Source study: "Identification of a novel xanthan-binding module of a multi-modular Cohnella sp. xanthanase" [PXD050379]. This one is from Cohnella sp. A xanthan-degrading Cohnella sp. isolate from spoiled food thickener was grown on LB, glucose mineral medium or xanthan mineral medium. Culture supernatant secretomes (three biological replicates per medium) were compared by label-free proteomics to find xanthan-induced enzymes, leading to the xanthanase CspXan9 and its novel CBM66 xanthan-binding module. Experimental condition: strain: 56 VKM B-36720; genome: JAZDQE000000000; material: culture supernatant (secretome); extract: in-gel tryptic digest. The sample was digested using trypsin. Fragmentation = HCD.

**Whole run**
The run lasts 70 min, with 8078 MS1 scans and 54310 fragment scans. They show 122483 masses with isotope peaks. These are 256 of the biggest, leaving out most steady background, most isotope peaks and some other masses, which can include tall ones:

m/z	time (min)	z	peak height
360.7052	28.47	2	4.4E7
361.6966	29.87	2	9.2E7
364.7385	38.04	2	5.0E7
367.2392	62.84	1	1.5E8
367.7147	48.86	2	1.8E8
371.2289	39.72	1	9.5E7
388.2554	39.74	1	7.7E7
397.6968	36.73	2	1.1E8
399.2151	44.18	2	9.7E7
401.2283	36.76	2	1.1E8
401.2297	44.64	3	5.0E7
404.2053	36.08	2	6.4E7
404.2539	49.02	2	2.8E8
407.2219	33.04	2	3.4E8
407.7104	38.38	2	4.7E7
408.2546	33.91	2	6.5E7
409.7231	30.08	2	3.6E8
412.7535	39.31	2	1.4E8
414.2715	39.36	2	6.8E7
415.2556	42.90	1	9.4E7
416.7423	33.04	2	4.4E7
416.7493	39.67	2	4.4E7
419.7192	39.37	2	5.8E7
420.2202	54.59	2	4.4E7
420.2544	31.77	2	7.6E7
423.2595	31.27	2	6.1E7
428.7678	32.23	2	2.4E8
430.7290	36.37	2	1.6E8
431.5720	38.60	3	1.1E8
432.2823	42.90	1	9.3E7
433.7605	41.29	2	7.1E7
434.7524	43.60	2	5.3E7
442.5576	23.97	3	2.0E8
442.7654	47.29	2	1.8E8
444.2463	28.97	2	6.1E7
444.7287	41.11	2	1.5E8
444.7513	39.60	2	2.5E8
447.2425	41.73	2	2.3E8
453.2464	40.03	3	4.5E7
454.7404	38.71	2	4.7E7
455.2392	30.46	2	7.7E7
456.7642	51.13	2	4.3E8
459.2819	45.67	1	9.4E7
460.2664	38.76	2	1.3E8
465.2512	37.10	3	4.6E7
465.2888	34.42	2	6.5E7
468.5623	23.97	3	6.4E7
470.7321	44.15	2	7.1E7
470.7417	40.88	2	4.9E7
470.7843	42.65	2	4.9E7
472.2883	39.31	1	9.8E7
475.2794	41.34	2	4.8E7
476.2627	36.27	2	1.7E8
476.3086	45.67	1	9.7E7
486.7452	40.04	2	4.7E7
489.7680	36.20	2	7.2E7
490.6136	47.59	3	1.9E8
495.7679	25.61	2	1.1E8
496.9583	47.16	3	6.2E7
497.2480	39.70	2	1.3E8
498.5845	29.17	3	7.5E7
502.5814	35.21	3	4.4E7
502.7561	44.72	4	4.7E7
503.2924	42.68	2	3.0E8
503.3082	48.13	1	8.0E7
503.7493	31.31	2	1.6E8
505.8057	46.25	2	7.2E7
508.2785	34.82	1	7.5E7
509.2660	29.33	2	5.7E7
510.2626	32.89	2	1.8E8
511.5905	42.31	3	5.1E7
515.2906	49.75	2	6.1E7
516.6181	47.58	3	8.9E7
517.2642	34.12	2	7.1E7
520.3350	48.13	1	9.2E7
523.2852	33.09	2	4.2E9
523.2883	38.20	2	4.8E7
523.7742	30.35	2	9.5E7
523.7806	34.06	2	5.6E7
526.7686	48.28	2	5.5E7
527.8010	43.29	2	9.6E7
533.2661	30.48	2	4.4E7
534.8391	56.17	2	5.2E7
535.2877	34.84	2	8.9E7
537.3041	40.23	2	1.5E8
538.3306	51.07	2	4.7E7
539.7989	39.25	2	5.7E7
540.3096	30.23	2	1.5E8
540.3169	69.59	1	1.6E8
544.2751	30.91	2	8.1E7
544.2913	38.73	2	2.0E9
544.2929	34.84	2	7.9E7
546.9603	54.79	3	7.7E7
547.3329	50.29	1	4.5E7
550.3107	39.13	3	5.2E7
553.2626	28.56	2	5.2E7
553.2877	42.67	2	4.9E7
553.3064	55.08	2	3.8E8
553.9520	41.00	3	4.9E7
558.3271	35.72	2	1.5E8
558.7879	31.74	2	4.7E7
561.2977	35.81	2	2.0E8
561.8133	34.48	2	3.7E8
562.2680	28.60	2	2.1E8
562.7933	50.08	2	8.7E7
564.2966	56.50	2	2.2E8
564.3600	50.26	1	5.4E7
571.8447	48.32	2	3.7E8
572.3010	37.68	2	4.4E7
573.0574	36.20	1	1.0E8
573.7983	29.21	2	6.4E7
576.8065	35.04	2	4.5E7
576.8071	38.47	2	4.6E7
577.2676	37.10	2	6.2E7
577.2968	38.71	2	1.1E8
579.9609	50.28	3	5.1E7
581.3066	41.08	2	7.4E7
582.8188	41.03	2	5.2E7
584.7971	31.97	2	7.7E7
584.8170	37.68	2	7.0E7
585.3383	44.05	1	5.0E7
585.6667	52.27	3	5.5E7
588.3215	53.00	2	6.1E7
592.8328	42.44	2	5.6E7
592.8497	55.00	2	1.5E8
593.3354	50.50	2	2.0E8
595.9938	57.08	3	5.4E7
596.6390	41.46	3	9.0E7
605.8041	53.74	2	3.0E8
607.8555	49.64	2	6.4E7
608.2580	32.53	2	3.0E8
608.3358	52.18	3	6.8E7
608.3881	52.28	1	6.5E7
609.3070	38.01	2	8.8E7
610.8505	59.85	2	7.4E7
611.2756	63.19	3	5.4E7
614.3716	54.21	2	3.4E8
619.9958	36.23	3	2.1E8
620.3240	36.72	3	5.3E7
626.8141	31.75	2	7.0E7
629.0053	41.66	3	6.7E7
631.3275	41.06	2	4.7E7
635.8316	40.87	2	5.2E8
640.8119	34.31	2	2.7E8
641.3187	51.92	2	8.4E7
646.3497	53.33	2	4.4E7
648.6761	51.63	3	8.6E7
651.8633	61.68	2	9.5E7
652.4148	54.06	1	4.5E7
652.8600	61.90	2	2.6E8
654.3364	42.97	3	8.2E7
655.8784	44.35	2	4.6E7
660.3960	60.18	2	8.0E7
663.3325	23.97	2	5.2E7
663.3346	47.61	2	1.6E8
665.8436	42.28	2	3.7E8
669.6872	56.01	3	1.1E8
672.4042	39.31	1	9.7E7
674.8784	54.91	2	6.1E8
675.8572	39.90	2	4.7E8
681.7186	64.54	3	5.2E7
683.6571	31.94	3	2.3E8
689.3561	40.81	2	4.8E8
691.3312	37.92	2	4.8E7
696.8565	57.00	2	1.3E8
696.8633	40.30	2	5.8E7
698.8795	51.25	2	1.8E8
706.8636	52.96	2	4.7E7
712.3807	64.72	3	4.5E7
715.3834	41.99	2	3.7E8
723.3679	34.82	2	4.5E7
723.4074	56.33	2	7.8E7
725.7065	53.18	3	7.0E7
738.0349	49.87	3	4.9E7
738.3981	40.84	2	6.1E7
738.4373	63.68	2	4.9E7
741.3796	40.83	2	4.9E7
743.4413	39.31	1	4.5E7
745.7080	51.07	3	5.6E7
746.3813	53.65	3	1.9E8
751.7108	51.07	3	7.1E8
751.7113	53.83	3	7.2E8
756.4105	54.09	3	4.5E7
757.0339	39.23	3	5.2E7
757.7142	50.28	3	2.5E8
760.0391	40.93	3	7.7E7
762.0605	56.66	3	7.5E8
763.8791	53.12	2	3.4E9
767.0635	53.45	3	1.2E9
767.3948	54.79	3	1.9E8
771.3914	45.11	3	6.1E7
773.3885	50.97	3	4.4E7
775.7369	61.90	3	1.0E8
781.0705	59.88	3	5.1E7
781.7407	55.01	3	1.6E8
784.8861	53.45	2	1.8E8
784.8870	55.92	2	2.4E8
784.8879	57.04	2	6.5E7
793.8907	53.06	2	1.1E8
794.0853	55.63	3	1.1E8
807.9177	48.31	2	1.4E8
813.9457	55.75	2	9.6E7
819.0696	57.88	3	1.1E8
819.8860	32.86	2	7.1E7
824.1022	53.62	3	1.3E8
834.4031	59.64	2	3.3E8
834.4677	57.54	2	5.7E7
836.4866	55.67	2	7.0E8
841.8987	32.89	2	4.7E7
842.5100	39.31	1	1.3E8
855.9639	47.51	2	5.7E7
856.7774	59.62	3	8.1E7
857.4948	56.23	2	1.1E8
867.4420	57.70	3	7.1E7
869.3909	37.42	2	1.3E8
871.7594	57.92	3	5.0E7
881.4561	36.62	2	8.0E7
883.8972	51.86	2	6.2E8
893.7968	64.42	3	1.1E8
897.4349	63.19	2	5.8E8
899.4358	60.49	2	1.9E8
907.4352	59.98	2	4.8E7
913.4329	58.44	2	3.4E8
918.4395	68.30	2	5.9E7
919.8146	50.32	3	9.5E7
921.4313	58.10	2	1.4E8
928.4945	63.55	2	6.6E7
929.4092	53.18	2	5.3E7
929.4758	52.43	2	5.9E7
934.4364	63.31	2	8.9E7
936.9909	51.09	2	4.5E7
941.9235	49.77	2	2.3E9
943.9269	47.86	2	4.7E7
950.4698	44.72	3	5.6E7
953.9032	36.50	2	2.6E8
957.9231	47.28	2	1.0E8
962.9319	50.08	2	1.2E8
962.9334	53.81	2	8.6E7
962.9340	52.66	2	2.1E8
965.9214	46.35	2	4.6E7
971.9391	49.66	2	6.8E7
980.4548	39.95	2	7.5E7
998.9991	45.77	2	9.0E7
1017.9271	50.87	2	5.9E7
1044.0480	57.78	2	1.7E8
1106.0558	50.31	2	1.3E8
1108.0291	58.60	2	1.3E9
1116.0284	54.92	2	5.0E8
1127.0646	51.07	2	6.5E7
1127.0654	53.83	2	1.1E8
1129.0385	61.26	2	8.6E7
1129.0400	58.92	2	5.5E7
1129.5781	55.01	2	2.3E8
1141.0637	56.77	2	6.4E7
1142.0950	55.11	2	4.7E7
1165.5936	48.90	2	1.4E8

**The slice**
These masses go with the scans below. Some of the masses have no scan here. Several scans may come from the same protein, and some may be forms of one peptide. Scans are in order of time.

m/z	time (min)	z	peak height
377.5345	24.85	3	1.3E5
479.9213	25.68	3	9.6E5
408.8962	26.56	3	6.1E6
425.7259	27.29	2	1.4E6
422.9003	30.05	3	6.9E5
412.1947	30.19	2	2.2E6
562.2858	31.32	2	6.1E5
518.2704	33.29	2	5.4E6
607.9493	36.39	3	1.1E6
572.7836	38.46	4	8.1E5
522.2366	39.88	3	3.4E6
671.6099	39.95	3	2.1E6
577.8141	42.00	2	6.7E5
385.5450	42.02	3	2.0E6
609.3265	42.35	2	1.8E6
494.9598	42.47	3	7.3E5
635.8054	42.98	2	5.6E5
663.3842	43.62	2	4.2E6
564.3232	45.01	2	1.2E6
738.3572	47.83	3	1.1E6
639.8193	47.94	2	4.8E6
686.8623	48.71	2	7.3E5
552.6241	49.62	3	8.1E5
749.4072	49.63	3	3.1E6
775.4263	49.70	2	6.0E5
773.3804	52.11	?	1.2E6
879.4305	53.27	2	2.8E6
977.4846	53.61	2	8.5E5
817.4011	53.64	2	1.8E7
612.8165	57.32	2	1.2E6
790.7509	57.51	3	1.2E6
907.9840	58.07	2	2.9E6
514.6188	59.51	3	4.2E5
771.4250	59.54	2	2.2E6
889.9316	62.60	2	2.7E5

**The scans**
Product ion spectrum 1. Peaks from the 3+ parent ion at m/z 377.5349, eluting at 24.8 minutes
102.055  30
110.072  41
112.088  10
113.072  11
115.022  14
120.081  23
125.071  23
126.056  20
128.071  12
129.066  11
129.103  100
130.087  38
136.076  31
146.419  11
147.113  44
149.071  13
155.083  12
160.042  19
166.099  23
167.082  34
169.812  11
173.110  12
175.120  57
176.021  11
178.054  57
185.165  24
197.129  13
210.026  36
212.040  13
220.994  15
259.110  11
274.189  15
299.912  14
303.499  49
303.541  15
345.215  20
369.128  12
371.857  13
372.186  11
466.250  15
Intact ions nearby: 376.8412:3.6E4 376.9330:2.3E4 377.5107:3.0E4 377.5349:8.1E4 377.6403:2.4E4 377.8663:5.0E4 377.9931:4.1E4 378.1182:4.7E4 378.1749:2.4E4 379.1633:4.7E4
Peptide candidates: not identified

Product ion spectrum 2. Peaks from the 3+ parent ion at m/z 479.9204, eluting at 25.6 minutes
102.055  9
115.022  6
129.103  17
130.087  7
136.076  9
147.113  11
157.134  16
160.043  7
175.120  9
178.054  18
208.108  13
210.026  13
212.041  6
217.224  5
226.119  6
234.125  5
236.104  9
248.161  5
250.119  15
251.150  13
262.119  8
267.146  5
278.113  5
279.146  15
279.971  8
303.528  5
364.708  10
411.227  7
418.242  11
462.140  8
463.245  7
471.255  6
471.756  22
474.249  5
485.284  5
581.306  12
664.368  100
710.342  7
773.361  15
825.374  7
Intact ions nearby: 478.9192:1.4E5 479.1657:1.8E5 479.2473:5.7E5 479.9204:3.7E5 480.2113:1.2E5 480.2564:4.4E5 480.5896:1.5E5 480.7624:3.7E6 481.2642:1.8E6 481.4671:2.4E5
Peptide candidates:
1. RLTNKDEYSVGR (99%)
Source protein: Phosphopentomutase (deoB, A0ABT6TGH2, Cohnella hashimotonis)
Ion assignments: 581.31 = y5 | 418.24 = y4 | 364.71 = b6++ | 136.08 = immonium Y | 175.12 = y1 | 102.06 = immonium E | 710.34 = y6 | 825.37 = y7 | 474.25 = p-NH3+++ | 485.28 = b4

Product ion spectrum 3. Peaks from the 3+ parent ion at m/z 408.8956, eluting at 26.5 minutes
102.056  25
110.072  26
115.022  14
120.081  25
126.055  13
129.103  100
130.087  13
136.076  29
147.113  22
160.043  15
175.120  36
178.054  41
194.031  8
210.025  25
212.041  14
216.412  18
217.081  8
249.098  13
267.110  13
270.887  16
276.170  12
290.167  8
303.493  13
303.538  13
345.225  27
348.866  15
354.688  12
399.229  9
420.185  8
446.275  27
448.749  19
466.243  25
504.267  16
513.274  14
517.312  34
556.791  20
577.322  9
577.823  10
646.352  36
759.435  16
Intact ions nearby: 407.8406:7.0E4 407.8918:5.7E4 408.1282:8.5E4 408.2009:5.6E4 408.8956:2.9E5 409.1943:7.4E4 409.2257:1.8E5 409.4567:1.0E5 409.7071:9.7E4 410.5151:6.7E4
Peptide candidates:
1. AKEHLEATGLR (99%)
Source protein: Trans-2-enoyl-CoA reductase [NADH] (fabV, A0ABT6TKM9, Cohnella hashimotonis)
Ion assignments: 175.12 = y1 | 646.35 = y6 | 517.31 = y5 | 446.28 = y4 | 345.23 = y3 | 110.07 = immonium H | 466.24 = b4 | 102.06 = immonium E | 448.75 = y8++ | 759.44 = y7 | 504.27 = y9-H2O++ | 513.27 = y9++ | 354.69 = b6++ | 577.82 = y10++ iso1 | 577.32 = y10++ | 290.17 = b5++

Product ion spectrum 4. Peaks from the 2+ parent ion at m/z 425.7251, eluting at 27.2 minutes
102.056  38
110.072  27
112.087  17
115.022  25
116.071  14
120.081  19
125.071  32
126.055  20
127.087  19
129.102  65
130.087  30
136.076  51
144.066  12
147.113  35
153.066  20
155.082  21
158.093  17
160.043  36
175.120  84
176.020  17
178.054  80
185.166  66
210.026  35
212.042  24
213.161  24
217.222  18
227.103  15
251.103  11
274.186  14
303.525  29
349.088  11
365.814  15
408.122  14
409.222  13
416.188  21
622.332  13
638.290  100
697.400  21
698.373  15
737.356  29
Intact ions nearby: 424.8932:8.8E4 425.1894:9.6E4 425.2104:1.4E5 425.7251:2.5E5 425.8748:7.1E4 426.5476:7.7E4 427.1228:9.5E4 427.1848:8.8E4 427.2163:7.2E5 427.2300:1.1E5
Peptide candidates:
1. IVNDYAR (90%)
Source protein: DNA gyrase subunit B (gyrB, A0ABT6TT34, Cohnella hashimotonis)
Ion assignments: 638.29 = y5 | 175.12 = y1 | 185.17 = a2 | 136.08 = immonium Y | 737.36 = y6 | 213.16 = b2 | 112.09 = immonium R-NH3 | 158.09 = y1-NH3 | 409.22 = y3

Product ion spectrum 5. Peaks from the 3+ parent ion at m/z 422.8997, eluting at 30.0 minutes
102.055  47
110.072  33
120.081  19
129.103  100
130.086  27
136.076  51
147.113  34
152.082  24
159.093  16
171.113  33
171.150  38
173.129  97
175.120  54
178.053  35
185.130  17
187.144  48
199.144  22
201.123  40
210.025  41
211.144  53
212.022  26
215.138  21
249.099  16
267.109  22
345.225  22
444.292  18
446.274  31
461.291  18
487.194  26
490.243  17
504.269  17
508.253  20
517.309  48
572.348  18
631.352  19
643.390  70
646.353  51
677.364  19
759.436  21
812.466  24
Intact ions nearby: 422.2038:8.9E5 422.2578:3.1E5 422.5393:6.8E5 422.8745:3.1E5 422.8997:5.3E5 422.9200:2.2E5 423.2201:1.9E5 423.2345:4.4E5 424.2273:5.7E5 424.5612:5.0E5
Relative to scan 3, the neutral mass is about 42.01 Da heavier. Recurring here: scan 3's y1, y3, y4, y5, y6 and y7. Shifted by that mass: scan 3's b4 to 508.25.
Peptide candidates:
1. [Acetyl]-AKEHLEATGLR (70%)
2. anything else (30%)
Source protein: Trans-2-enoyl-CoA reductase [NADH] (fabV, A0ABT6TKM9, Cohnella hashimotonis), if the peptide is right
Ion assignments: 175.12 = y1 | 646.35 = y6 | 517.31 = y5 | 102.06 = immonium E | 110.07 = immonium H | 446.27 = y4 | 345.23 = y3 | 759.44 = y7 | 508.25 = b4 | 504.27 = y9-H2O++ | 490.24 = b9++

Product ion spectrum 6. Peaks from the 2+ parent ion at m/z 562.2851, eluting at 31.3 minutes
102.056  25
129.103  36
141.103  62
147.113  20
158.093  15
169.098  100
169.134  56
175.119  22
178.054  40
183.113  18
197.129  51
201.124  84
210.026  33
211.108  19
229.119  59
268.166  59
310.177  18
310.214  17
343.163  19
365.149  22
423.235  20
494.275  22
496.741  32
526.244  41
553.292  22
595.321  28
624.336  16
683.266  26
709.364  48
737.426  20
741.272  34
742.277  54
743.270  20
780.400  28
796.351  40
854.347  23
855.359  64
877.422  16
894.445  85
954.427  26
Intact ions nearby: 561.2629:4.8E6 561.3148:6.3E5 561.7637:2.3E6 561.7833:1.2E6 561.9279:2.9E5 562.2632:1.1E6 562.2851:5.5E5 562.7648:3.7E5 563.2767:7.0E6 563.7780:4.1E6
Peptide candidates:
1. VENANTAFTR picked at isotope +1 (99%)
Source protein: Phosphoribosylformylglycinamidine synthase subunit PurQ (purQ, A0ABT6TN01, Cohnella hashimotonis)
Ion assignments: 894.45 = y8 | 201.12 = a2 | 229.12 = b2 | 709.36 = y6 | 595.32 = y5 | 780.40 = y7 | 102.06 = immonium E | 494.28 = y4 | 175.12 = y1 | 423.24 = y3 | 211.11 = b2-H2O | 343.16 = b3 | 877.42 = y8-NH3 | 158.09 = y1-NH3

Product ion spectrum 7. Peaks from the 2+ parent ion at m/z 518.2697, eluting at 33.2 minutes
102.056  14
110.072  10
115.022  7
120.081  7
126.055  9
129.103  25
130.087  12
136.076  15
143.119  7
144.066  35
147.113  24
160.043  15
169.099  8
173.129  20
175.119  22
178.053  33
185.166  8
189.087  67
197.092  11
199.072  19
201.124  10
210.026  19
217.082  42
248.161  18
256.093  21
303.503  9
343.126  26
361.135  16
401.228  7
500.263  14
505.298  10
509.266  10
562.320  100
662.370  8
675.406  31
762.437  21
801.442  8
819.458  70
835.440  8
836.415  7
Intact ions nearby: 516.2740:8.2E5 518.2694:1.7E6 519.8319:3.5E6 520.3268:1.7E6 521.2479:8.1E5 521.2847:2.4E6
Peptide candidates:
1. DTGSIGGSITK (99%)
Source protein: Alpha/beta-type small acid-soluble spore protein (KB449_19255, A0ABT6TJV1, Cohnella hashimotonis)
Ion assignments: 562.32 = y6 | 819.46 = y9 | 189.09 = a2 | 217.08 = b2 | 675.41 = y7 | 343.13 = b4-H2O | 129.10 = y1-H2O | 147.11 = y1 | 762.44 = y8 | 256.09 = b3-H2O | 173.13 = internal-SI-CO | 199.07 = b2-H2O | 248.16 = y2 | 361.14 = b4 | 130.09 = y1-NH3 | 505.30 = y5 | 509.27 = p-H2O++ | 201.12 = internal-SI | 801.44 = y9-H2O | 401.23 = y9-H2O++

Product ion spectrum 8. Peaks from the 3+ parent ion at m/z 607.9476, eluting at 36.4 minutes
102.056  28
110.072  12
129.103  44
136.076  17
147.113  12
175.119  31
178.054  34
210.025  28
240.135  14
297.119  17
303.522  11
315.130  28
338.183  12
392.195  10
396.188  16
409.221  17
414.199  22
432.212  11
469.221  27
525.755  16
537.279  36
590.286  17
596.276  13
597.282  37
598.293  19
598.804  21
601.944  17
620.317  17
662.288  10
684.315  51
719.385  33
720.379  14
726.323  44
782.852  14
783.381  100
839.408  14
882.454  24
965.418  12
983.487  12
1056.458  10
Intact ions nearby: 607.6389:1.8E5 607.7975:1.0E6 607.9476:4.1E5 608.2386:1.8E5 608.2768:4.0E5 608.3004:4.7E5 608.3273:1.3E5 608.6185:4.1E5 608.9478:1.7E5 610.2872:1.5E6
Peptide candidates:
1. EKELHEGC[Carbamidomethyl]IEQMYR (99%)
Source protein: Trans-2-enoyl-CoA reductase [NADH] (fabV, A0ABT6TKM9, Cohnella hashimotonis)
Ion assignments: 726.32 = y5 | 597.28 = y4 | 175.12 = y1 | 102.06 = a1 | 469.22 = y3 | 136.08 = immonium Y | 601.94 = p-H2O+++ | 782.85 = y12++ | 839.41 = y6 | 240.14 = b2-H2O | 965.42 = b8-H2O | 338.18 = y2 | 110.07 = immonium H | 1056.46 = y8

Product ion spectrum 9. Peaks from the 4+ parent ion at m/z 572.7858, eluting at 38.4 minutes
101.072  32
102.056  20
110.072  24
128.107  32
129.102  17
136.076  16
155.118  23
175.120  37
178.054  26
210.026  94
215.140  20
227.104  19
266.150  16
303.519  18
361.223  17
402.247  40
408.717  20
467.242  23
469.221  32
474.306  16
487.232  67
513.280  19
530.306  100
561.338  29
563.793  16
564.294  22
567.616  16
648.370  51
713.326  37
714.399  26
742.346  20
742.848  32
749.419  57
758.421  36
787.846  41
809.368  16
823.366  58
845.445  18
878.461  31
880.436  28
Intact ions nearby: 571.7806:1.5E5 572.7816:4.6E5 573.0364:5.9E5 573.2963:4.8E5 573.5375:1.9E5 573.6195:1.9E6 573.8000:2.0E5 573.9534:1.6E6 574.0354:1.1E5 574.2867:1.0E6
Peptide candidates:
1. TRGFIC[Carbamidomethyl]TTAHPDGC[Carbamidomethyl]AIQVQR (90%)
Source protein: Trans-2-enoyl-CoA reductase [NADH] (fabV, A0ABT6TKM9, Cohnella hashimotonis)
Ion assignments: 530.31 = y4 | 823.37 = b15++ | 787.85 = b14++ | 402.25 = y3 | 175.12 = y1 | 101.07 = immonium Q | 110.07 = immonium H | 513.28 = y4-NH3

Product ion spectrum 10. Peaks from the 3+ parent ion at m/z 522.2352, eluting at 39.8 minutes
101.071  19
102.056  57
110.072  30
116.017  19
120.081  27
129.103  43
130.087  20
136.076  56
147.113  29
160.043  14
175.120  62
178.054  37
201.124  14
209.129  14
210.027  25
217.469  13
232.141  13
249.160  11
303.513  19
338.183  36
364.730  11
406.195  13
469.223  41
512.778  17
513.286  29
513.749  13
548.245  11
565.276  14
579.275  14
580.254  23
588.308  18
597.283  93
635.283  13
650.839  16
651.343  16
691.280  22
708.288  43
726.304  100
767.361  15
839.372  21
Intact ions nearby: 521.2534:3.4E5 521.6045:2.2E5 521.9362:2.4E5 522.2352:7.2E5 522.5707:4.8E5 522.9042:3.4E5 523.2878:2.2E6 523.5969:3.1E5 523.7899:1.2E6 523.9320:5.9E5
Against scan 8, the neutral mass is about 257.14 Da lighter. The peaks in common include that scan's y1, y2, y3 and y4.
Peptide candidates:
1. ELHEGC[Carbamidomethyl]IEQMYR (90%)
Source protein: Trans-2-enoyl-CoA reductase [NADH] (fabV, A0ABT6TKM9, Cohnella hashimotonis)
Ion assignments: 597.28 = y4 | 175.12 = y1 | 102.06 = a1 | 136.08 = immonium Y | 469.22 = y3 | 338.18 = y2 | 110.07 = immonium H | 580.25 = y4-NH3 | 839.37 = b7 | 101.07 = immonium Q | 579.28 = y4-H2O | 548.25 = b5-H2O

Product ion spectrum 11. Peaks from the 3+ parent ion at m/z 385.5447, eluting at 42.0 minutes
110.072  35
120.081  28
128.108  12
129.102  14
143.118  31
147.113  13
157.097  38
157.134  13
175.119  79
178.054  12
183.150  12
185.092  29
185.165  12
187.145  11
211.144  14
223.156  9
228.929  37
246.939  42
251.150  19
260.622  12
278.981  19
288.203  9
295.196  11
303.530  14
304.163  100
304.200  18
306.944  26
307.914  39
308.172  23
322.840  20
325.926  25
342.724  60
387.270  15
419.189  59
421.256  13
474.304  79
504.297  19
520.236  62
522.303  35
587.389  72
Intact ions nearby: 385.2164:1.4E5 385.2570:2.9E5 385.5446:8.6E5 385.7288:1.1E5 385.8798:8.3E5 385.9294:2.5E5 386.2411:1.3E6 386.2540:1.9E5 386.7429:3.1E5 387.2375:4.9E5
Peptide candidates:
1. GIHLTLTDER (99%)
Source protein: DNA gyrase subunit B (gyrB, A0ABT6TT34, Cohnella hashimotonis)
Ion assignments: 304.16 = y2 | 175.12 = y1 | 520.24 = y4 | 419.19 = y3 | 110.07 = immonium H | 522.30 = b5 | 143.12 = a2 | 308.17 = b3 | 504.30 = b5-H2O | 421.26 = b4 | 260.62 = y4++

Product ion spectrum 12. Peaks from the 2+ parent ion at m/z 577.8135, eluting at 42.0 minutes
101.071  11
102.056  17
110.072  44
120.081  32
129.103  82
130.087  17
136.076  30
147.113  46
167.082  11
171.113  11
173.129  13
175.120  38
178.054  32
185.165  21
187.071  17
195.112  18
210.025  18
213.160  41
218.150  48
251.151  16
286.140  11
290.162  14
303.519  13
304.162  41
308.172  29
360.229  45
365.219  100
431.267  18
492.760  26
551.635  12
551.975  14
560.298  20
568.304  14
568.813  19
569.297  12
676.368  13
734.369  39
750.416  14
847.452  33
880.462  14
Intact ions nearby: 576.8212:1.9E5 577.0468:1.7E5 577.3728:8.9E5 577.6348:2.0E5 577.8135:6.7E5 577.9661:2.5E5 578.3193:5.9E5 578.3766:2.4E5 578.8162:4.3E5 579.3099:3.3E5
Same neutral mass as scan 11, at another charge and at about the same time. Recurring here: that scan's b3, y1 and y2.
Peptide candidates:
1. GIHLTLTDER (99%)
Source protein: DNA gyrase subunit B (gyrB, A0ABT6TT34, Cohnella hashimotonis)
Ion assignments: 110.07 = immonium H | 304.16 = y2 | 734.37 = y6 | 175.12 = y1 | 847.45 = y7 | 308.17 = b3 | 492.76 = y8++ | 568.81 = p-H2O++ | 102.06 = immonium E | 290.16 = b3-H2O | 569.30 = p-NH3++ | 171.11 = b2

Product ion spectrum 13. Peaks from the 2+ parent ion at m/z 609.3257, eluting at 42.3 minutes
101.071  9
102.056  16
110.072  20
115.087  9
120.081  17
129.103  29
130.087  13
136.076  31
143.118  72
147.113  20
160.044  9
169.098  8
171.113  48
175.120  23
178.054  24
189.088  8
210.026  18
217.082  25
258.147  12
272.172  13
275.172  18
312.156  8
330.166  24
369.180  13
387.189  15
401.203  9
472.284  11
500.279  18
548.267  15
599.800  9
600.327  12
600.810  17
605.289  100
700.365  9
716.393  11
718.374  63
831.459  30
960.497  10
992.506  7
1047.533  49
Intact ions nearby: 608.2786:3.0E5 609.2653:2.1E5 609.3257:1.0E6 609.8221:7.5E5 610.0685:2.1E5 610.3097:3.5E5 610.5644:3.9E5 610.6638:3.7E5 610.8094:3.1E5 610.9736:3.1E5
Peptide candidates:
1. AVSELLGSADGAK (99%)
Source protein: Phosphoribosylformylglycinamidine synthase subunit PurQ (purQ, A0ABT6TN01, Cohnella hashimotonis)
Ion assignments: 605.29 = y7 | 143.12 = a2 | 718.37 = y8 | 1047.53 = y11 | 171.11 = b2 | 831.46 = y9 | 129.10 = y1-H2O | 217.08 = internal-SE | 330.17 = internal-SEL | 147.11 = y1 | 275.17 = y3 | 600.81 = p-NH3++ | 102.06 = immonium E | 387.19 = b4 | 548.27 = y6 | 369.18 = b4-H2O | 130.09 = y1-NH3 | 258.15 = b3 | 960.50 = y10 | 700.37 = y8-H2O | 189.09 = internal-SE-CO | 312.16 = internal-SEL-H2O

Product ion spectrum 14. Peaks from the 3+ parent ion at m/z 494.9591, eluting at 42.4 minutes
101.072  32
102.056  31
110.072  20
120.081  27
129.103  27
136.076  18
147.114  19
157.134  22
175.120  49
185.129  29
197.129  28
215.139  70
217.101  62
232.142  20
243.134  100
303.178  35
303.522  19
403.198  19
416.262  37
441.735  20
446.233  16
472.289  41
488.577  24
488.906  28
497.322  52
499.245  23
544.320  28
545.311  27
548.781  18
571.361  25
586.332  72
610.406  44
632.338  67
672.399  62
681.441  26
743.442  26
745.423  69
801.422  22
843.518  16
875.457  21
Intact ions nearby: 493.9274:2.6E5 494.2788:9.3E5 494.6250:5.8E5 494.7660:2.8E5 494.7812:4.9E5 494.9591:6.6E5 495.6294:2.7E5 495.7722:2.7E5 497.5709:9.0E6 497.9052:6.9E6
Peptide candidates:
1. RLVQIAEQQLAGR picked at isotope +1 (99%)
Source protein: Alpha/beta-type small acid-soluble spore protein (KB449_19255, A0ABT6TJV1, Cohnella hashimotonis)
Ion assignments: 497.32 = b4 | 175.12 = y1 | 610.41 = b5 | 416.26 = y4 | 303.18 = y3 | 101.07 = immonium Q | 102.06 = immonium E | 544.32 = y5 | 681.44 = b6 | 801.42 = y7 | 232.14 = y2

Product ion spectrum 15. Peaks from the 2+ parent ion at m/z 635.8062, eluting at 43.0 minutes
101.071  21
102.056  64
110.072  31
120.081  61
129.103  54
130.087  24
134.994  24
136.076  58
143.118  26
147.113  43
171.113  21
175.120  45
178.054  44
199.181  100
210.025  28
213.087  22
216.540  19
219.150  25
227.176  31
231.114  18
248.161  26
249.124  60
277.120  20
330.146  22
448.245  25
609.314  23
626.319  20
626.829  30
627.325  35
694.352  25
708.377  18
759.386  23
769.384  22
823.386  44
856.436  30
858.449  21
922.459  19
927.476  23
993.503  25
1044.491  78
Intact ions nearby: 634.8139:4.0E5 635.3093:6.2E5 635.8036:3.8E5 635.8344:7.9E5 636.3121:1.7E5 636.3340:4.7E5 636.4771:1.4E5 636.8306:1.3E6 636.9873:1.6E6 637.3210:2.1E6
Peptide candidates:
1. EFAVEM[Oxidation]VAETK picked at isotope +1 (99%)
Source protein: Spore coat protein E (DFP98_10965, A0A3D9JTR2, Cohnella phaseoli)
Ion assignments: 102.06 = a1 | 120.08 = immonium F | 249.12 = a2 | 129.10 = y1-H2O | 823.39 = y7 | 147.11 = y1 | 248.16 = y2 | 448.25 = y4 | 694.35 = y6 | 993.50 = y9 | 130.09 = y1-NH3 | 330.15 = b3-H2O | 277.12 = b2 | 922.46 = y8

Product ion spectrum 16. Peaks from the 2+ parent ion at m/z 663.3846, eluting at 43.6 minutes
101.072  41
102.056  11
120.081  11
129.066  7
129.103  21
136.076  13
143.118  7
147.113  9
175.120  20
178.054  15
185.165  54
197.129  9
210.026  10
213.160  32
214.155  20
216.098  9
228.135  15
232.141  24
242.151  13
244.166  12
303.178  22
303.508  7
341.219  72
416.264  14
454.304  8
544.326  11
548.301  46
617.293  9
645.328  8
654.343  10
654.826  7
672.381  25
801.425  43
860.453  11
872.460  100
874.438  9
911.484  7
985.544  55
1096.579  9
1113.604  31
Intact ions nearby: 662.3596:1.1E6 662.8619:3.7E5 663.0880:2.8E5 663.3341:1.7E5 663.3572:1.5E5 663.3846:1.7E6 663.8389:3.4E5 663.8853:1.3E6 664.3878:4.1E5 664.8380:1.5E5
Peptide candidates:
1. LVQIAEQQLAGR (99%)
Source protein: Alpha/beta-type small acid-soluble spore protein (KB449_19255, A0ABT6TJV1, Cohnella hashimotonis)
Ion assignments: 872.46 = y8 | 341.22 = b3 | 985.54 = y9 | 185.17 = a2 | 548.30 = y10-H2O++ | 801.43 = y7 | 101.07 = immonium Q | 213.16 = b2 | 1113.60 = y10 | 672.38 = y6 | 232.14 = y2 | 303.18 = y3 | 214.16 = internal-QI-CO | 175.12 = y1 | 228.14 = internal-VQ | 416.26 = y4 | 242.15 = internal-QI | 544.33 = y5 | 102.06 = immonium E | 1096.58 = y10-NH3 | 454.30 = b4 | 129.07 = internal-AG

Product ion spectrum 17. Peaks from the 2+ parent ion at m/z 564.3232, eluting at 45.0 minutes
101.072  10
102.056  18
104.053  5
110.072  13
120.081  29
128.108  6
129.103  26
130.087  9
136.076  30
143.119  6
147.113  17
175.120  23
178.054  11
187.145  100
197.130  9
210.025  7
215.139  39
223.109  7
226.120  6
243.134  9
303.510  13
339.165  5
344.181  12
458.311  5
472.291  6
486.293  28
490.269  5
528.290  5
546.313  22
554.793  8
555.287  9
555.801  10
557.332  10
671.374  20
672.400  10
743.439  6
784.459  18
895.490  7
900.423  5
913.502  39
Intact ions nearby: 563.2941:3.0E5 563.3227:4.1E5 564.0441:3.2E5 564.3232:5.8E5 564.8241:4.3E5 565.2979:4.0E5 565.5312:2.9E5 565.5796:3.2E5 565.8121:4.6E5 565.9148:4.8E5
Peptide candidates:
1. TLELNAPIEK (99%)
Source protein: SRPBCC domain-containing protein (KB449_04065, A0ABT6TB99, Cohnella hashimotonis)
Ion assignments: 187.15 = a2 | 215.14 = b2 | 913.50 = y8 | 486.29 = y4 | 129.10 = y1-H2O | 671.37 = y6 | 784.46 = y7 | 102.06 = immonium E | 147.11 = y1 | 344.18 = b3 | 557.33 = y5 | 197.13 = b2-H2O | 130.09 = y1-NH3 | 243.13 = internal-LE | 895.49 = y8-H2O

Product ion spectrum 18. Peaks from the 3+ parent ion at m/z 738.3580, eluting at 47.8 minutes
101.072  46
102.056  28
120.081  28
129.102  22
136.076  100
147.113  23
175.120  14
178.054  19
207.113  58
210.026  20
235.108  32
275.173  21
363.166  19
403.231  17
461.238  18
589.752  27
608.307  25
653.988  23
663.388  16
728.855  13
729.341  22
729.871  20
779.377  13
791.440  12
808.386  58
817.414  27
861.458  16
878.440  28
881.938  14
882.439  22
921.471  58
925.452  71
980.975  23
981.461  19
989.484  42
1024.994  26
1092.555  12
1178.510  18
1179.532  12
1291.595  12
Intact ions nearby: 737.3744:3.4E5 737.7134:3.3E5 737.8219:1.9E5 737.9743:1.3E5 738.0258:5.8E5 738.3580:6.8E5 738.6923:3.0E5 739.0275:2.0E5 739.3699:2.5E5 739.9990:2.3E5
Peptide candidates:
1. YAQSEAERNEIIAEFGEGAK picked at isotope +1 (99%)
Source protein: DNA gyrase subunit B (gyrB, A0ABT6TT34, Cohnella hashimotonis)
Ion assignments: 136.08 = immonium Y | 925.45 = y17++ | 808.39 = y8 | 921.47 = y9 | 207.11 = a2 | 101.07 = immonium Q | 989.48 = y18++ | 235.11 = b2 | 102.06 = immonium E | 120.08 = immonium F | 817.41 = y15++ | 589.75 = b10++ | 1024.99 = y19++ | 608.31 = y6 | 147.11 = y1 | 980.98 = y18-NH3++ | 129.10 = y1-H2O | 882.44 = y16++ iso1 | 275.17 = y3 | 363.17 = b3 | 1178.51 = b10 | 461.24 = y5 | 881.94 = y16++ | 1291.60 = b11

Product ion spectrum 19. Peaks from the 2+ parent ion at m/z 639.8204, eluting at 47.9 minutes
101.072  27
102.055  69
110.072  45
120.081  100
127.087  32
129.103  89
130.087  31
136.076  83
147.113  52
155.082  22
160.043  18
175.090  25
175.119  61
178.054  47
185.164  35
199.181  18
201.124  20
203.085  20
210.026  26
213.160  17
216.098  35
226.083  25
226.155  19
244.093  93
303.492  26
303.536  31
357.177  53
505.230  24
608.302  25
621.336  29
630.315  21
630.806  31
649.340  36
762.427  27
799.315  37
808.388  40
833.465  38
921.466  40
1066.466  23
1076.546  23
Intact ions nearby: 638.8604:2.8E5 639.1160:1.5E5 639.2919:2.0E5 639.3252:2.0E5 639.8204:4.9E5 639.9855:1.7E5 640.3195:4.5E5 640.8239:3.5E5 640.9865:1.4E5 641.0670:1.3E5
Peptide candidates:
1. NEIIAEFGEGAK picked at isotope +1 (80%)
2. anything else (20%)
Source protein: DNA gyrase subunit B (gyrB, A0ABT6TT34, Cohnella hashimotonis), if the peptide is right
Ion assignments: 120.08 = immonium F | 244.09 = b2 | 129.10 = y1-H2O | 102.06 = immonium E | 357.18 = b3 | 147.11 = y1 | 808.39 = y8 | 921.47 = y9 | 216.10 = a2 | 130.09 = y1-NH3 | 630.81 = p-NH3++ | 608.30 = y6 | 226.08 = b2-H2O | 630.32 = p-H2O++ | 201.12 = y2-NH3

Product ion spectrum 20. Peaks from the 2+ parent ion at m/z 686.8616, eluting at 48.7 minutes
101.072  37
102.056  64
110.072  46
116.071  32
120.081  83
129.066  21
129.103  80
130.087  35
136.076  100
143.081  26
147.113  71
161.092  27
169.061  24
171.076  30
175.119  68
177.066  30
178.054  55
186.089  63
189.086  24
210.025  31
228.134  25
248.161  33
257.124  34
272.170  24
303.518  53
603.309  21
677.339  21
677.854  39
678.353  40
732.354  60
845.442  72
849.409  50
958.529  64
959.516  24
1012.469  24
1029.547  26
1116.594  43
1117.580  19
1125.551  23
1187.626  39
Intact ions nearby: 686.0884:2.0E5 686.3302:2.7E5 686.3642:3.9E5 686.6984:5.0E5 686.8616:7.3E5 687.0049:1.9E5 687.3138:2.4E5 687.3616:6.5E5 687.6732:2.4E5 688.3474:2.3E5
Peptide candidates:
1. GQASALIEVAEER (99%)
Source protein: IMP dehydrogenase (KB449_17555, A0ABT6TIX2, Cohnella hashimotonis)
Ion assignments: 845.44 = y7 | 175.12 = y1 | 102.06 = immonium E | 958.53 = y8 | 186.09 = b2 | 732.35 = y6 | 1116.59 = y10 | 678.35 = p-NH3++ | 1187.63 = y11 | 677.85 = p-H2O++ | 101.07 = immonium Q | 257.12 = b3 | 1029.55 = y9 | 169.06 = b2-NH3 | 603.31 = y5

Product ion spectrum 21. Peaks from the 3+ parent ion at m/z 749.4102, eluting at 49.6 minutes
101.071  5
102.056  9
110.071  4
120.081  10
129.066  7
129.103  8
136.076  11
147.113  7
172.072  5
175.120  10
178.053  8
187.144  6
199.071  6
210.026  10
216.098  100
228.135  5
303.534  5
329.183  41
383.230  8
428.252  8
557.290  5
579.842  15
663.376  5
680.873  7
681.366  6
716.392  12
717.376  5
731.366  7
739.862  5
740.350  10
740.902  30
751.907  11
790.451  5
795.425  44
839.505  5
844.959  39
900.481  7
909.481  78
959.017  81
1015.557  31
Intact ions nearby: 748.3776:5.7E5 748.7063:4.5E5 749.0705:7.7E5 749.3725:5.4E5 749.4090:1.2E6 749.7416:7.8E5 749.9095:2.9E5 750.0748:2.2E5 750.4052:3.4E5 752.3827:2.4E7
Peptide candidates: no peptide assigned

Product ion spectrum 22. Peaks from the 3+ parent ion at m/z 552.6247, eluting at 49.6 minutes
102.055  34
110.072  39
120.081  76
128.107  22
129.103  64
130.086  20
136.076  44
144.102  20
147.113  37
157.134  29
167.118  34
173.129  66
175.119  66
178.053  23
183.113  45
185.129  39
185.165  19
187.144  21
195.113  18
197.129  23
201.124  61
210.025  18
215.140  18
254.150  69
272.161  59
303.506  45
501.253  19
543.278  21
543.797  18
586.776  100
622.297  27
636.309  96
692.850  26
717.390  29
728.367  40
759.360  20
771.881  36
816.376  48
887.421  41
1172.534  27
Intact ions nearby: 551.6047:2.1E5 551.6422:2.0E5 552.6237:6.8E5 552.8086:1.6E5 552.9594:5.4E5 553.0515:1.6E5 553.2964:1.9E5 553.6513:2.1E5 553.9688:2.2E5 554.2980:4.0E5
Peptide candidates:
1. ISALVGDLAGHGFQDR (99%)
Source protein: Sugar phosphate isomerase/epimerase family protein (KB449_03415, A0ABT6TDF3, Cohnella hashimotonis)
Ion assignments: 586.78 = y11++ | 636.31 = y12++ | 120.08 = immonium F | 254.15 = b3-H2O | 173.13 = a2 | 175.12 = y1 | 201.12 = b2 | 272.16 = b3 | 816.38 = y7 | 183.11 = b2-H2O | 887.42 = y8 | 728.37 = y14++ | 185.13 = internal-AL | 110.07 = immonium H | 771.88 = y15++ | 157.13 = internal-AL-CO | 1172.53 = y11 | 622.30 = y5 | 692.85 = y13++ | 759.36 = y6

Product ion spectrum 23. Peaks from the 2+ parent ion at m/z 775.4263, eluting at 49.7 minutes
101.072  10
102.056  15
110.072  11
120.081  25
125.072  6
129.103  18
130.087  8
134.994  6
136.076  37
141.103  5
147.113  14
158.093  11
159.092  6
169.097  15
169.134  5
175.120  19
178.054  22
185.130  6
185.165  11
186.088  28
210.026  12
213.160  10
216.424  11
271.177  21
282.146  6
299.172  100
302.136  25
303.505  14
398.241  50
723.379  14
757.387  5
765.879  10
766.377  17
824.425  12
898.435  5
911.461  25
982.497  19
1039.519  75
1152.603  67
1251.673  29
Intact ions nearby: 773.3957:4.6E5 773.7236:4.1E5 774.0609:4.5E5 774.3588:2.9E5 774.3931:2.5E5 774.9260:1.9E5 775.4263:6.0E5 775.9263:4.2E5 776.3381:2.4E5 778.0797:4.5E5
Peptide candidates:
1. NALVIGASTGYGLASR (99%)
Source protein: Trans-2-enoyl-CoA reductase [NADH] (fabV, A0ABT6TKM9, Cohnella hashimotonis)
Ion assignments: 299.17 = b3 | 1039.52 = y11 | 1152.60 = y12 | 398.24 = b4 | 136.08 = immonium Y | 1251.67 = y13 | 186.09 = b2 | 911.46 = y9 | 271.18 = a3 | 175.12 = y1 | 982.50 = y10 | 723.38 = y7 | 824.43 = y8 | 185.17 = internal-LV-CO | 158.09 = a2 | 213.16 = internal-LV | 282.15 = b3-NH3 | 185.13 = internal-AL

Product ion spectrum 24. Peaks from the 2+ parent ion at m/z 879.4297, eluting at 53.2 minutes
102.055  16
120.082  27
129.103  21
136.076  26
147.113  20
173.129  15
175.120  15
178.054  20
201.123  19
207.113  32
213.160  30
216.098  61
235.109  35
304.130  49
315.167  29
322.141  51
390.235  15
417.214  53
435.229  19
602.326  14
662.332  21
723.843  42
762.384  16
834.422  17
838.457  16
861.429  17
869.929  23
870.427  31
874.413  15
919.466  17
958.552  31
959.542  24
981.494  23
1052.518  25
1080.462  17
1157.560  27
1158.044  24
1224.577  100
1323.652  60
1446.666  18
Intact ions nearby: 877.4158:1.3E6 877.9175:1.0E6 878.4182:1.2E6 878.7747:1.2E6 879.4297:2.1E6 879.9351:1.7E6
Peptide candidates:
1. SFSIVGDAFSDEIKDK (90%)
Source protein: Trans-2-enoyl-CoA reductase [NADH] (fabV, A0ABT6TKM9, Cohnella hashimotonis)
Ion assignments: 1224.58 = y11 | 1323.65 = y12 | 417.21 = b4-H2O | 322.14 = b3 | 304.13 = b3-H2O | 235.11 = b2 | 207.11 = a2 | 870.43 = p-H2O++ | 213.16 = internal-IV | 120.08 = immonium F | 1052.52 = y9 | 981.49 = y8 | 662.33 = y12++ | 129.10 = y1-H2O | 147.11 = y1 | 201.12 = internal-SI | 435.23 = b4 | 834.42 = y7 | 762.38 = y14++ | 102.06 = immonium E | 173.13 = internal-SI-CO | 390.24 = y3

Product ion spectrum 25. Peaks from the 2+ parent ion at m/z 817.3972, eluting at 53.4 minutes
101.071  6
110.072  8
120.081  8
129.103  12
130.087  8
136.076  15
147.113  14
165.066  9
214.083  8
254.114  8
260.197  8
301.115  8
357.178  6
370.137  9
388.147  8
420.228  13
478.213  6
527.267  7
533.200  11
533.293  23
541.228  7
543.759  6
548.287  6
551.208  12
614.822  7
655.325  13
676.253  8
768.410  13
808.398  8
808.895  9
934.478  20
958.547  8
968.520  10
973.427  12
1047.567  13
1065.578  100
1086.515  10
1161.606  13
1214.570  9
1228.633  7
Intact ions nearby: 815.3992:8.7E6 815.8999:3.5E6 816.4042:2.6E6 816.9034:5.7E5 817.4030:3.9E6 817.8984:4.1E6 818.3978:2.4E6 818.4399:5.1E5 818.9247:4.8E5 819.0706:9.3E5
Peptide candidates: none found

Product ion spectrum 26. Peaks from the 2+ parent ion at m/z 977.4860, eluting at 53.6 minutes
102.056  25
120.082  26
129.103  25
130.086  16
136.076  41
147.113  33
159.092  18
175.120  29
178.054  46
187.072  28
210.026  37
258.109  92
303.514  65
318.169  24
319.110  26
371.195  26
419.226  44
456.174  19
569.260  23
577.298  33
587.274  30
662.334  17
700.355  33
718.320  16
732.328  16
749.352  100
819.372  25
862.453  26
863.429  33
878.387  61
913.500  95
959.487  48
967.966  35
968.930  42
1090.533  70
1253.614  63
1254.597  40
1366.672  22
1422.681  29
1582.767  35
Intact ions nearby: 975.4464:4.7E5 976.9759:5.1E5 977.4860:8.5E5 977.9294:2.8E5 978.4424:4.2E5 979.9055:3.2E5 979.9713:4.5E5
Peptide candidates:
1. DAAISELYIVEGDSAGGSAK picked at isotope +1 (99%)
Source protein: a variant or close relative of DNA gyrase subunit B (gyrB, A0ABT6TT34, Cohnella hashimotonis)
Ion assignments: 749.35 = y9 | 258.11 = b3 | 1090.53 = y12 | 1253.61 = y13 | 878.39 = y10 | 419.23 = y5 | 136.08 = immonium Y | 967.97 = p-H2O++ | 1582.77 = y16 | 863.43 = b8 | 147.11 = y1 | 577.30 = y7 | 700.36 = b7 | 587.27 = b6 | 187.07 = b2 | 371.20 = b4 | 129.10 = y1-H2O | 102.06 = immonium E | 569.26 = b6-H2O | 1366.67 = y14 | 130.09 = y1-NH3 | 732.33 = y9-NH3

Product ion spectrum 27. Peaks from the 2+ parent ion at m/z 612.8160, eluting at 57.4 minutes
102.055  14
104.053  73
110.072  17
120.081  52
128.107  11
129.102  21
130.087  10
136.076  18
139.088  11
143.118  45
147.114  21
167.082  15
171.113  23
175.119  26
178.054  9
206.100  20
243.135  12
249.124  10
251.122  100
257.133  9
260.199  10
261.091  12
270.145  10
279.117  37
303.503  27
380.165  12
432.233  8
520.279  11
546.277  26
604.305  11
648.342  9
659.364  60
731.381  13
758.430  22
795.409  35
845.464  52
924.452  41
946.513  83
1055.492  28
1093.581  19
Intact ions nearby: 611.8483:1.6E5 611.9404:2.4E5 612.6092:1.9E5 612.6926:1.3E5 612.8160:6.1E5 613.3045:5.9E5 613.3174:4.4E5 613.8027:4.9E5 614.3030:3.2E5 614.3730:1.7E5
Peptide candidates:
1. MFTSVLNAWR (99%)
Source protein: Phosphoribosylformylglycinamidine synthase subunit PurQ (purQ, A0ABT6TN01, Cohnella hashimotonis)
Ion assignments: 251.12 = a2 | 946.51 = y8 | 104.05 = immonium M | 659.36 = y5 | 120.08 = immonium F | 845.46 = y7 | 279.12 = b2 | 546.28 = y4 | 175.12 = y1 | 758.43 = y6 | 1093.58 = y9 | 380.17 = b3 | 604.31 = p-NH3++ | 249.12 = internal-FT | 432.23 = y3
Further peaks fit a co-eluting peptide: GLMEFQEMLK, charge 2, m/z 613.30; its peaks: 147.11 = y1 | 171.11 = b2 | 260.20 = y2 | 520.28 = y4 | 648.34 = y5 | 795.41 = y6 | 924.45 = y7 | 1055.49 = y8

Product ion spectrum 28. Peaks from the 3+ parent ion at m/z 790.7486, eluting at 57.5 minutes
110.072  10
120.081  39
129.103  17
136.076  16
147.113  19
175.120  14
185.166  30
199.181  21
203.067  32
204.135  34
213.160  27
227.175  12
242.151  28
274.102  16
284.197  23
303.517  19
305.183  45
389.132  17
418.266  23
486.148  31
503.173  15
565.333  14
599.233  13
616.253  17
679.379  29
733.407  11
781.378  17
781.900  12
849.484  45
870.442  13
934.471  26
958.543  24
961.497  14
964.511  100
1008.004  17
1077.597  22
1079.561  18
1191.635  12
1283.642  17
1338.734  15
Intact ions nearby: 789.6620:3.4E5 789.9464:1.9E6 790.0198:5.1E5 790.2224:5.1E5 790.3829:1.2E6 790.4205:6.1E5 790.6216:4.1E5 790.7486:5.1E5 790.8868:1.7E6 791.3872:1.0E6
Peptide candidates:
1. IVAAFGAGANTIGVYFDKAAEGAR picked at isotope +1 (90%)
Source protein: Trans-2-enoyl-CoA reductase [NADH] (fabV, A0ABT6TKM9, Cohnella hashimotonis)
Ion assignments: 120.08 = immonium F | 185.17 = a2 | 242.15 = internal-VAA | 213.16 = b2 | 934.47 = y19++ | 284.20 = b3 | 1008.00 = y20++ | 1283.64 = y12 | 136.08 = immonium Y | 175.12 = y1 | 870.44 = y17++

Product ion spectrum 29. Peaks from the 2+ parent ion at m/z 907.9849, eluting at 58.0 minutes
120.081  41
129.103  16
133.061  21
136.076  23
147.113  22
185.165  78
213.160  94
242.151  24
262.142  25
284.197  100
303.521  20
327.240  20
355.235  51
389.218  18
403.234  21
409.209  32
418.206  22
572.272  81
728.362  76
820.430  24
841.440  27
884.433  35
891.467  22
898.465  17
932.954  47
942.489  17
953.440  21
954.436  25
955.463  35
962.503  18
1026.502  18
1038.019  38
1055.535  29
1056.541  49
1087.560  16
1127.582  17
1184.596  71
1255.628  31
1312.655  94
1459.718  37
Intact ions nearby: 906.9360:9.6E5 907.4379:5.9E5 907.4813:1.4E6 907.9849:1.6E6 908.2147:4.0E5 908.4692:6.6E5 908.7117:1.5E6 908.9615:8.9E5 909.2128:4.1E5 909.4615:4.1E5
Peptide candidates:
1. IVAAFGAGANTIGVYFDK picked at isotope +1 (99%)
Source protein: Trans-2-enoyl-CoA reductase [NADH] (fabV, A0ABT6TKM9, Cohnella hashimotonis)
Ion assignments: 284.20 = b3 | 213.16 = b2 | 1312.66 = y13 | 572.27 = y4 | 185.17 = a2 | 728.36 = y6 | 1184.60 = y11 | 355.24 = b4 | 1056.54 = y9 | 120.08 = immonium F | 1459.72 = y14 | 409.21 = y3 | 1255.63 = y12 | 841.44 = y7 | 262.14 = y2 | 242.15 = internal-VAA | 136.08 = immonium Y | 147.11 = y1 | 327.24 = a4 | 389.22 = internal-VAAF | 1127.58 = y10 | 942.49 = y8 | 129.10 = y1-H2O

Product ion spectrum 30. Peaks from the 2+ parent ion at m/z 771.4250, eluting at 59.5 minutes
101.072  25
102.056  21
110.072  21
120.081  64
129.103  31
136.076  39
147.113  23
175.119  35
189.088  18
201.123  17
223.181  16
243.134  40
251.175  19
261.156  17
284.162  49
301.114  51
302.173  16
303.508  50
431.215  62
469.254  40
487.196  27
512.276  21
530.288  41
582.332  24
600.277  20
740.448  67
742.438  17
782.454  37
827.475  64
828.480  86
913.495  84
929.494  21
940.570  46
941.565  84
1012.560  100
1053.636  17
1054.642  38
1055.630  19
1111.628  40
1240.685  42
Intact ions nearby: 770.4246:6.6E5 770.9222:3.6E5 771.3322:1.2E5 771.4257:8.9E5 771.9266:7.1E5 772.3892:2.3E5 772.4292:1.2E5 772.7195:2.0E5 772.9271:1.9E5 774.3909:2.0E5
Peptide candidates:
1. STLEVVMTVLHAGGK (99%)
Source protein: DNA gyrase subunit B (gyrB, A0ABT6TT34, Cohnella hashimotonis)
Ion assignments: 1012.56 = y10 | 913.50 = y9 | 431.22 = b4 | 284.16 = b3-H2O | 1240.69 = y12 | 530.29 = b5 | 243.13 = internal-LE | 1111.63 = y11 | 469.25 = y5 | 782.45 = y8 | 129.10 = y1-H2O | 582.33 = y6 | 147.11 = y1 | 102.06 = immonium E | 110.07 = immonium H | 512.28 = b5-H2O | 189.09 = b2 | 201.12 = internal-TV | 261.16 = y3 | 302.17 = b3

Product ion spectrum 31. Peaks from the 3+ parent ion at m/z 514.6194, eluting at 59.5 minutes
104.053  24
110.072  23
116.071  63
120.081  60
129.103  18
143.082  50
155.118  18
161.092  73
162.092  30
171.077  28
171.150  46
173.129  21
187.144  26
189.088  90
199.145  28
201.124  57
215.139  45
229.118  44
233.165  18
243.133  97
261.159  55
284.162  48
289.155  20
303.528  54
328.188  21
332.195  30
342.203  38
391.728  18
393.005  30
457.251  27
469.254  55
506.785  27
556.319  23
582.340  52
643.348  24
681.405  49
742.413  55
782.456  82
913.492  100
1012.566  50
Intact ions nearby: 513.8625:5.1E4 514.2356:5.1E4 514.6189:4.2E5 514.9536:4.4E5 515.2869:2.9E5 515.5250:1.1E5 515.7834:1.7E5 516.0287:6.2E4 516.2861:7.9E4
The same neutral mass as scan 30, in a different charge state and at about the same time. Recurring here: that scan's b2, y3, y5, y6, y8, y9 and y10.
Peptide candidates:
1. STLEVVMTVLHAGGK (99%)
Source protein: DNA gyrase subunit B (gyrB, A0ABT6TT34, Cohnella hashimotonis)
Ion assignments: 913.49 = y9 | 243.13 = internal-LE | 189.09 = b2 | 782.46 = y8 | 161.09 = a2 | 201.12 = internal-TV | 261.16 = y3 | 469.25 = y5 | 582.34 = y6 | 1012.57 = y10 | 681.41 = y7 | 284.16 = b3-H2O | 171.15 = internal-VV-CO | 215.14 = internal-TL | 229.12 = internal-EV | 342.20 = internal-LEV | 332.20 = y4 | 199.15 = internal-VV | 171.08 = b2-H2O | 457.25 = y9++ | 506.79 = y10++ | 187.14 = internal-TL-CO | 104.05 = immonium M | 110.07 = immonium H | 556.32 = y11++ | 173.13 = internal-TV-CO | 328.19 = internal-EVV | 129.10 = y1-H2O | 391.73 = y8++

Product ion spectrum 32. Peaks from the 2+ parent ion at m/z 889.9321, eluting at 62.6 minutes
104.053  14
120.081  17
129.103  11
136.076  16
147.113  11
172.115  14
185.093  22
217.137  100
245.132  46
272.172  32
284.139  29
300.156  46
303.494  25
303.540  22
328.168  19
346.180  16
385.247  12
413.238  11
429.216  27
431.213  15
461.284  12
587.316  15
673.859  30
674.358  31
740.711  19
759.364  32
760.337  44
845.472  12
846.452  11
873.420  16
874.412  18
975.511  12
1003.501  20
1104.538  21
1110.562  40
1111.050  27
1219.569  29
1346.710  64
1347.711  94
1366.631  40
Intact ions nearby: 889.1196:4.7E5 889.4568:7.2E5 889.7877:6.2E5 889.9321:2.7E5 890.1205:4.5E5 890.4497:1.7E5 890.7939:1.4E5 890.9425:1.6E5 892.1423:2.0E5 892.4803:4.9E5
Peptide candidates:
1. ADLIFDTLMGDSVEPR (90%)
Source protein: DNA gyrase subunit B (gyrB, A0ABT6TT34, Cohnella hashimotonis)
Ion assignments: 300.16 = b3 | 1366.63 = y12 | 272.17 = y2 | 759.36 = y7 | 1219.57 = y11 | 1104.54 = y10 | 328.17 = internal-TLM-H2O | 120.08 = immonium F | 346.18 = internal-TLM | 587.32 = y5 | 104.05 = immonium M | 385.25 = a4 | 413.24 = b4

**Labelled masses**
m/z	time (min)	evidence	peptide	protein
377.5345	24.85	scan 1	unknown	-
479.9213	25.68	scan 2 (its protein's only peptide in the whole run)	RLTNKDEYSVGR	deoB (rests on one peptide)
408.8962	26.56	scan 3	AKEHLEATGLR	fabV
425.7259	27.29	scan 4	IVNDYAR	gyrB
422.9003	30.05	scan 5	[Acetyl]-AKEHLEATGLR (uncertain)	fabV, if the peptide is right
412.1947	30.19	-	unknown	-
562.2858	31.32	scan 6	VENANTAFTR picked at isotope +1	purQ
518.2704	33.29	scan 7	DTGSIGGSITK	Alpha/beta-type small acid-soluble spore protein (A0ABT6TJV1)
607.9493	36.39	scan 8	EKELHEGC[Carbamidomethyl]IEQMYR	fabV
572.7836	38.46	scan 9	TRGFIC[Carbamidomethyl]TTAHPDGC[Carbamidomethyl]AIQVQR	fabV
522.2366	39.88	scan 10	ELHEGC[Carbamidomethyl]IEQMYR	fabV
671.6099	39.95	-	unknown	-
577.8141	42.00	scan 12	GIHLTLTDER	gyrB
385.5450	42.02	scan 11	GIHLTLTDER	gyrB
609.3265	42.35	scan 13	AVSELLGSADGAK	purQ
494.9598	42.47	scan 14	RLVQIAEQQLAGR picked at isotope +1	Alpha/beta-type small acid-soluble spore protein (A0ABT6TJV1)
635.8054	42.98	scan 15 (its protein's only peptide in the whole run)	EFAVEM[Oxidation]VAETK picked at isotope +1	Spore coat protein E (A0A3D9JTR2) (rests on one peptide)
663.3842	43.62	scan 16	LVQIAEQQLAGR	Alpha/beta-type small acid-soluble spore protein (A0ABT6TJV1)
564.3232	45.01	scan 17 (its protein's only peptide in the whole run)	TLELNAPIEK	SRPBCC domain-containing protein (A0ABT6TB99) (rests on one peptide)
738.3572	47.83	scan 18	YAQSEAERNEIIAEFGEGAK picked at isotope +1	gyrB
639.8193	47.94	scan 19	NEIIAEFGEGAK picked at isotope +1 (uncertain)	gyrB, if the peptide is right
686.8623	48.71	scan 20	GQASALIEVAEER	IMP dehydrogenase (A0ABT6TIX2)
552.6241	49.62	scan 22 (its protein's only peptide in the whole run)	ISALVGDLAGHGFQDR	Sugar phosphate isomerase/epimerase family protein (A0ABT6TDF3) (rests on one peptide)
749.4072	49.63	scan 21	unknown	-
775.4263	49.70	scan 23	NALVIGASTGYGLASR	fabV
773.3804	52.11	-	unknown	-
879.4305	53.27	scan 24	SFSIVGDAFSDEIKDK	fabV
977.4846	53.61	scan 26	DAAISELYIVEGDSAGGSAK picked at isotope +1	a variant or close relative of gyrB
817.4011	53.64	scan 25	unknown	-
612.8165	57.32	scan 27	MFTSVLNAWR	purQ
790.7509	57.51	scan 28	IVAAFGAGANTIGVYFDKAAEGAR picked at isotope +1	fabV
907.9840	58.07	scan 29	IVAAFGAGANTIGVYFDK picked at isotope +1	fabV
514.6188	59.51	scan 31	STLEVVMTVLHAGGK	gyrB
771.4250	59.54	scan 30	STLEVVMTVLHAGGK	gyrB
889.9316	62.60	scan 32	ADLIFDTLMGDSVEPR	gyrB

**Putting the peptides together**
- Scans 3, 8, 9, 10, 23, 24, 28 and 29: 8 peptides of Trans-2-enoyl-CoA reductase [NADH] (fabV, A0ABT6TKM9, Cohnella hashimotonis). These scans cover residues 7-26, 42-81, 104-119, 242-252 and 296-309 of its 396 residues. Scan 5 may belong here too.
- Scans 4, 11, 12, 18, 26, 30, 31 and 32: 6 peptides of DNA gyrase subunit B (gyrB, A0ABT6TT34, Cohnella hashimotonis) or of its close relatives. Scan 19 may belong here too.
- Scans 6, 13 and 27: 3 peptides of Phosphoribosylformylglycinamidine synthase subunit PurQ (purQ, A0ABT6TN01, Cohnella hashimotonis). These scans cover residues 119-128 and 199-221 of its 230 residues.
- Scans 7, 14 and 16: 3 peptides of Alpha/beta-type small acid-soluble spore protein (KB449_19255, A0ABT6TJV1, Cohnella hashimotonis). These scans cover residues 49-72 of its 73 residues.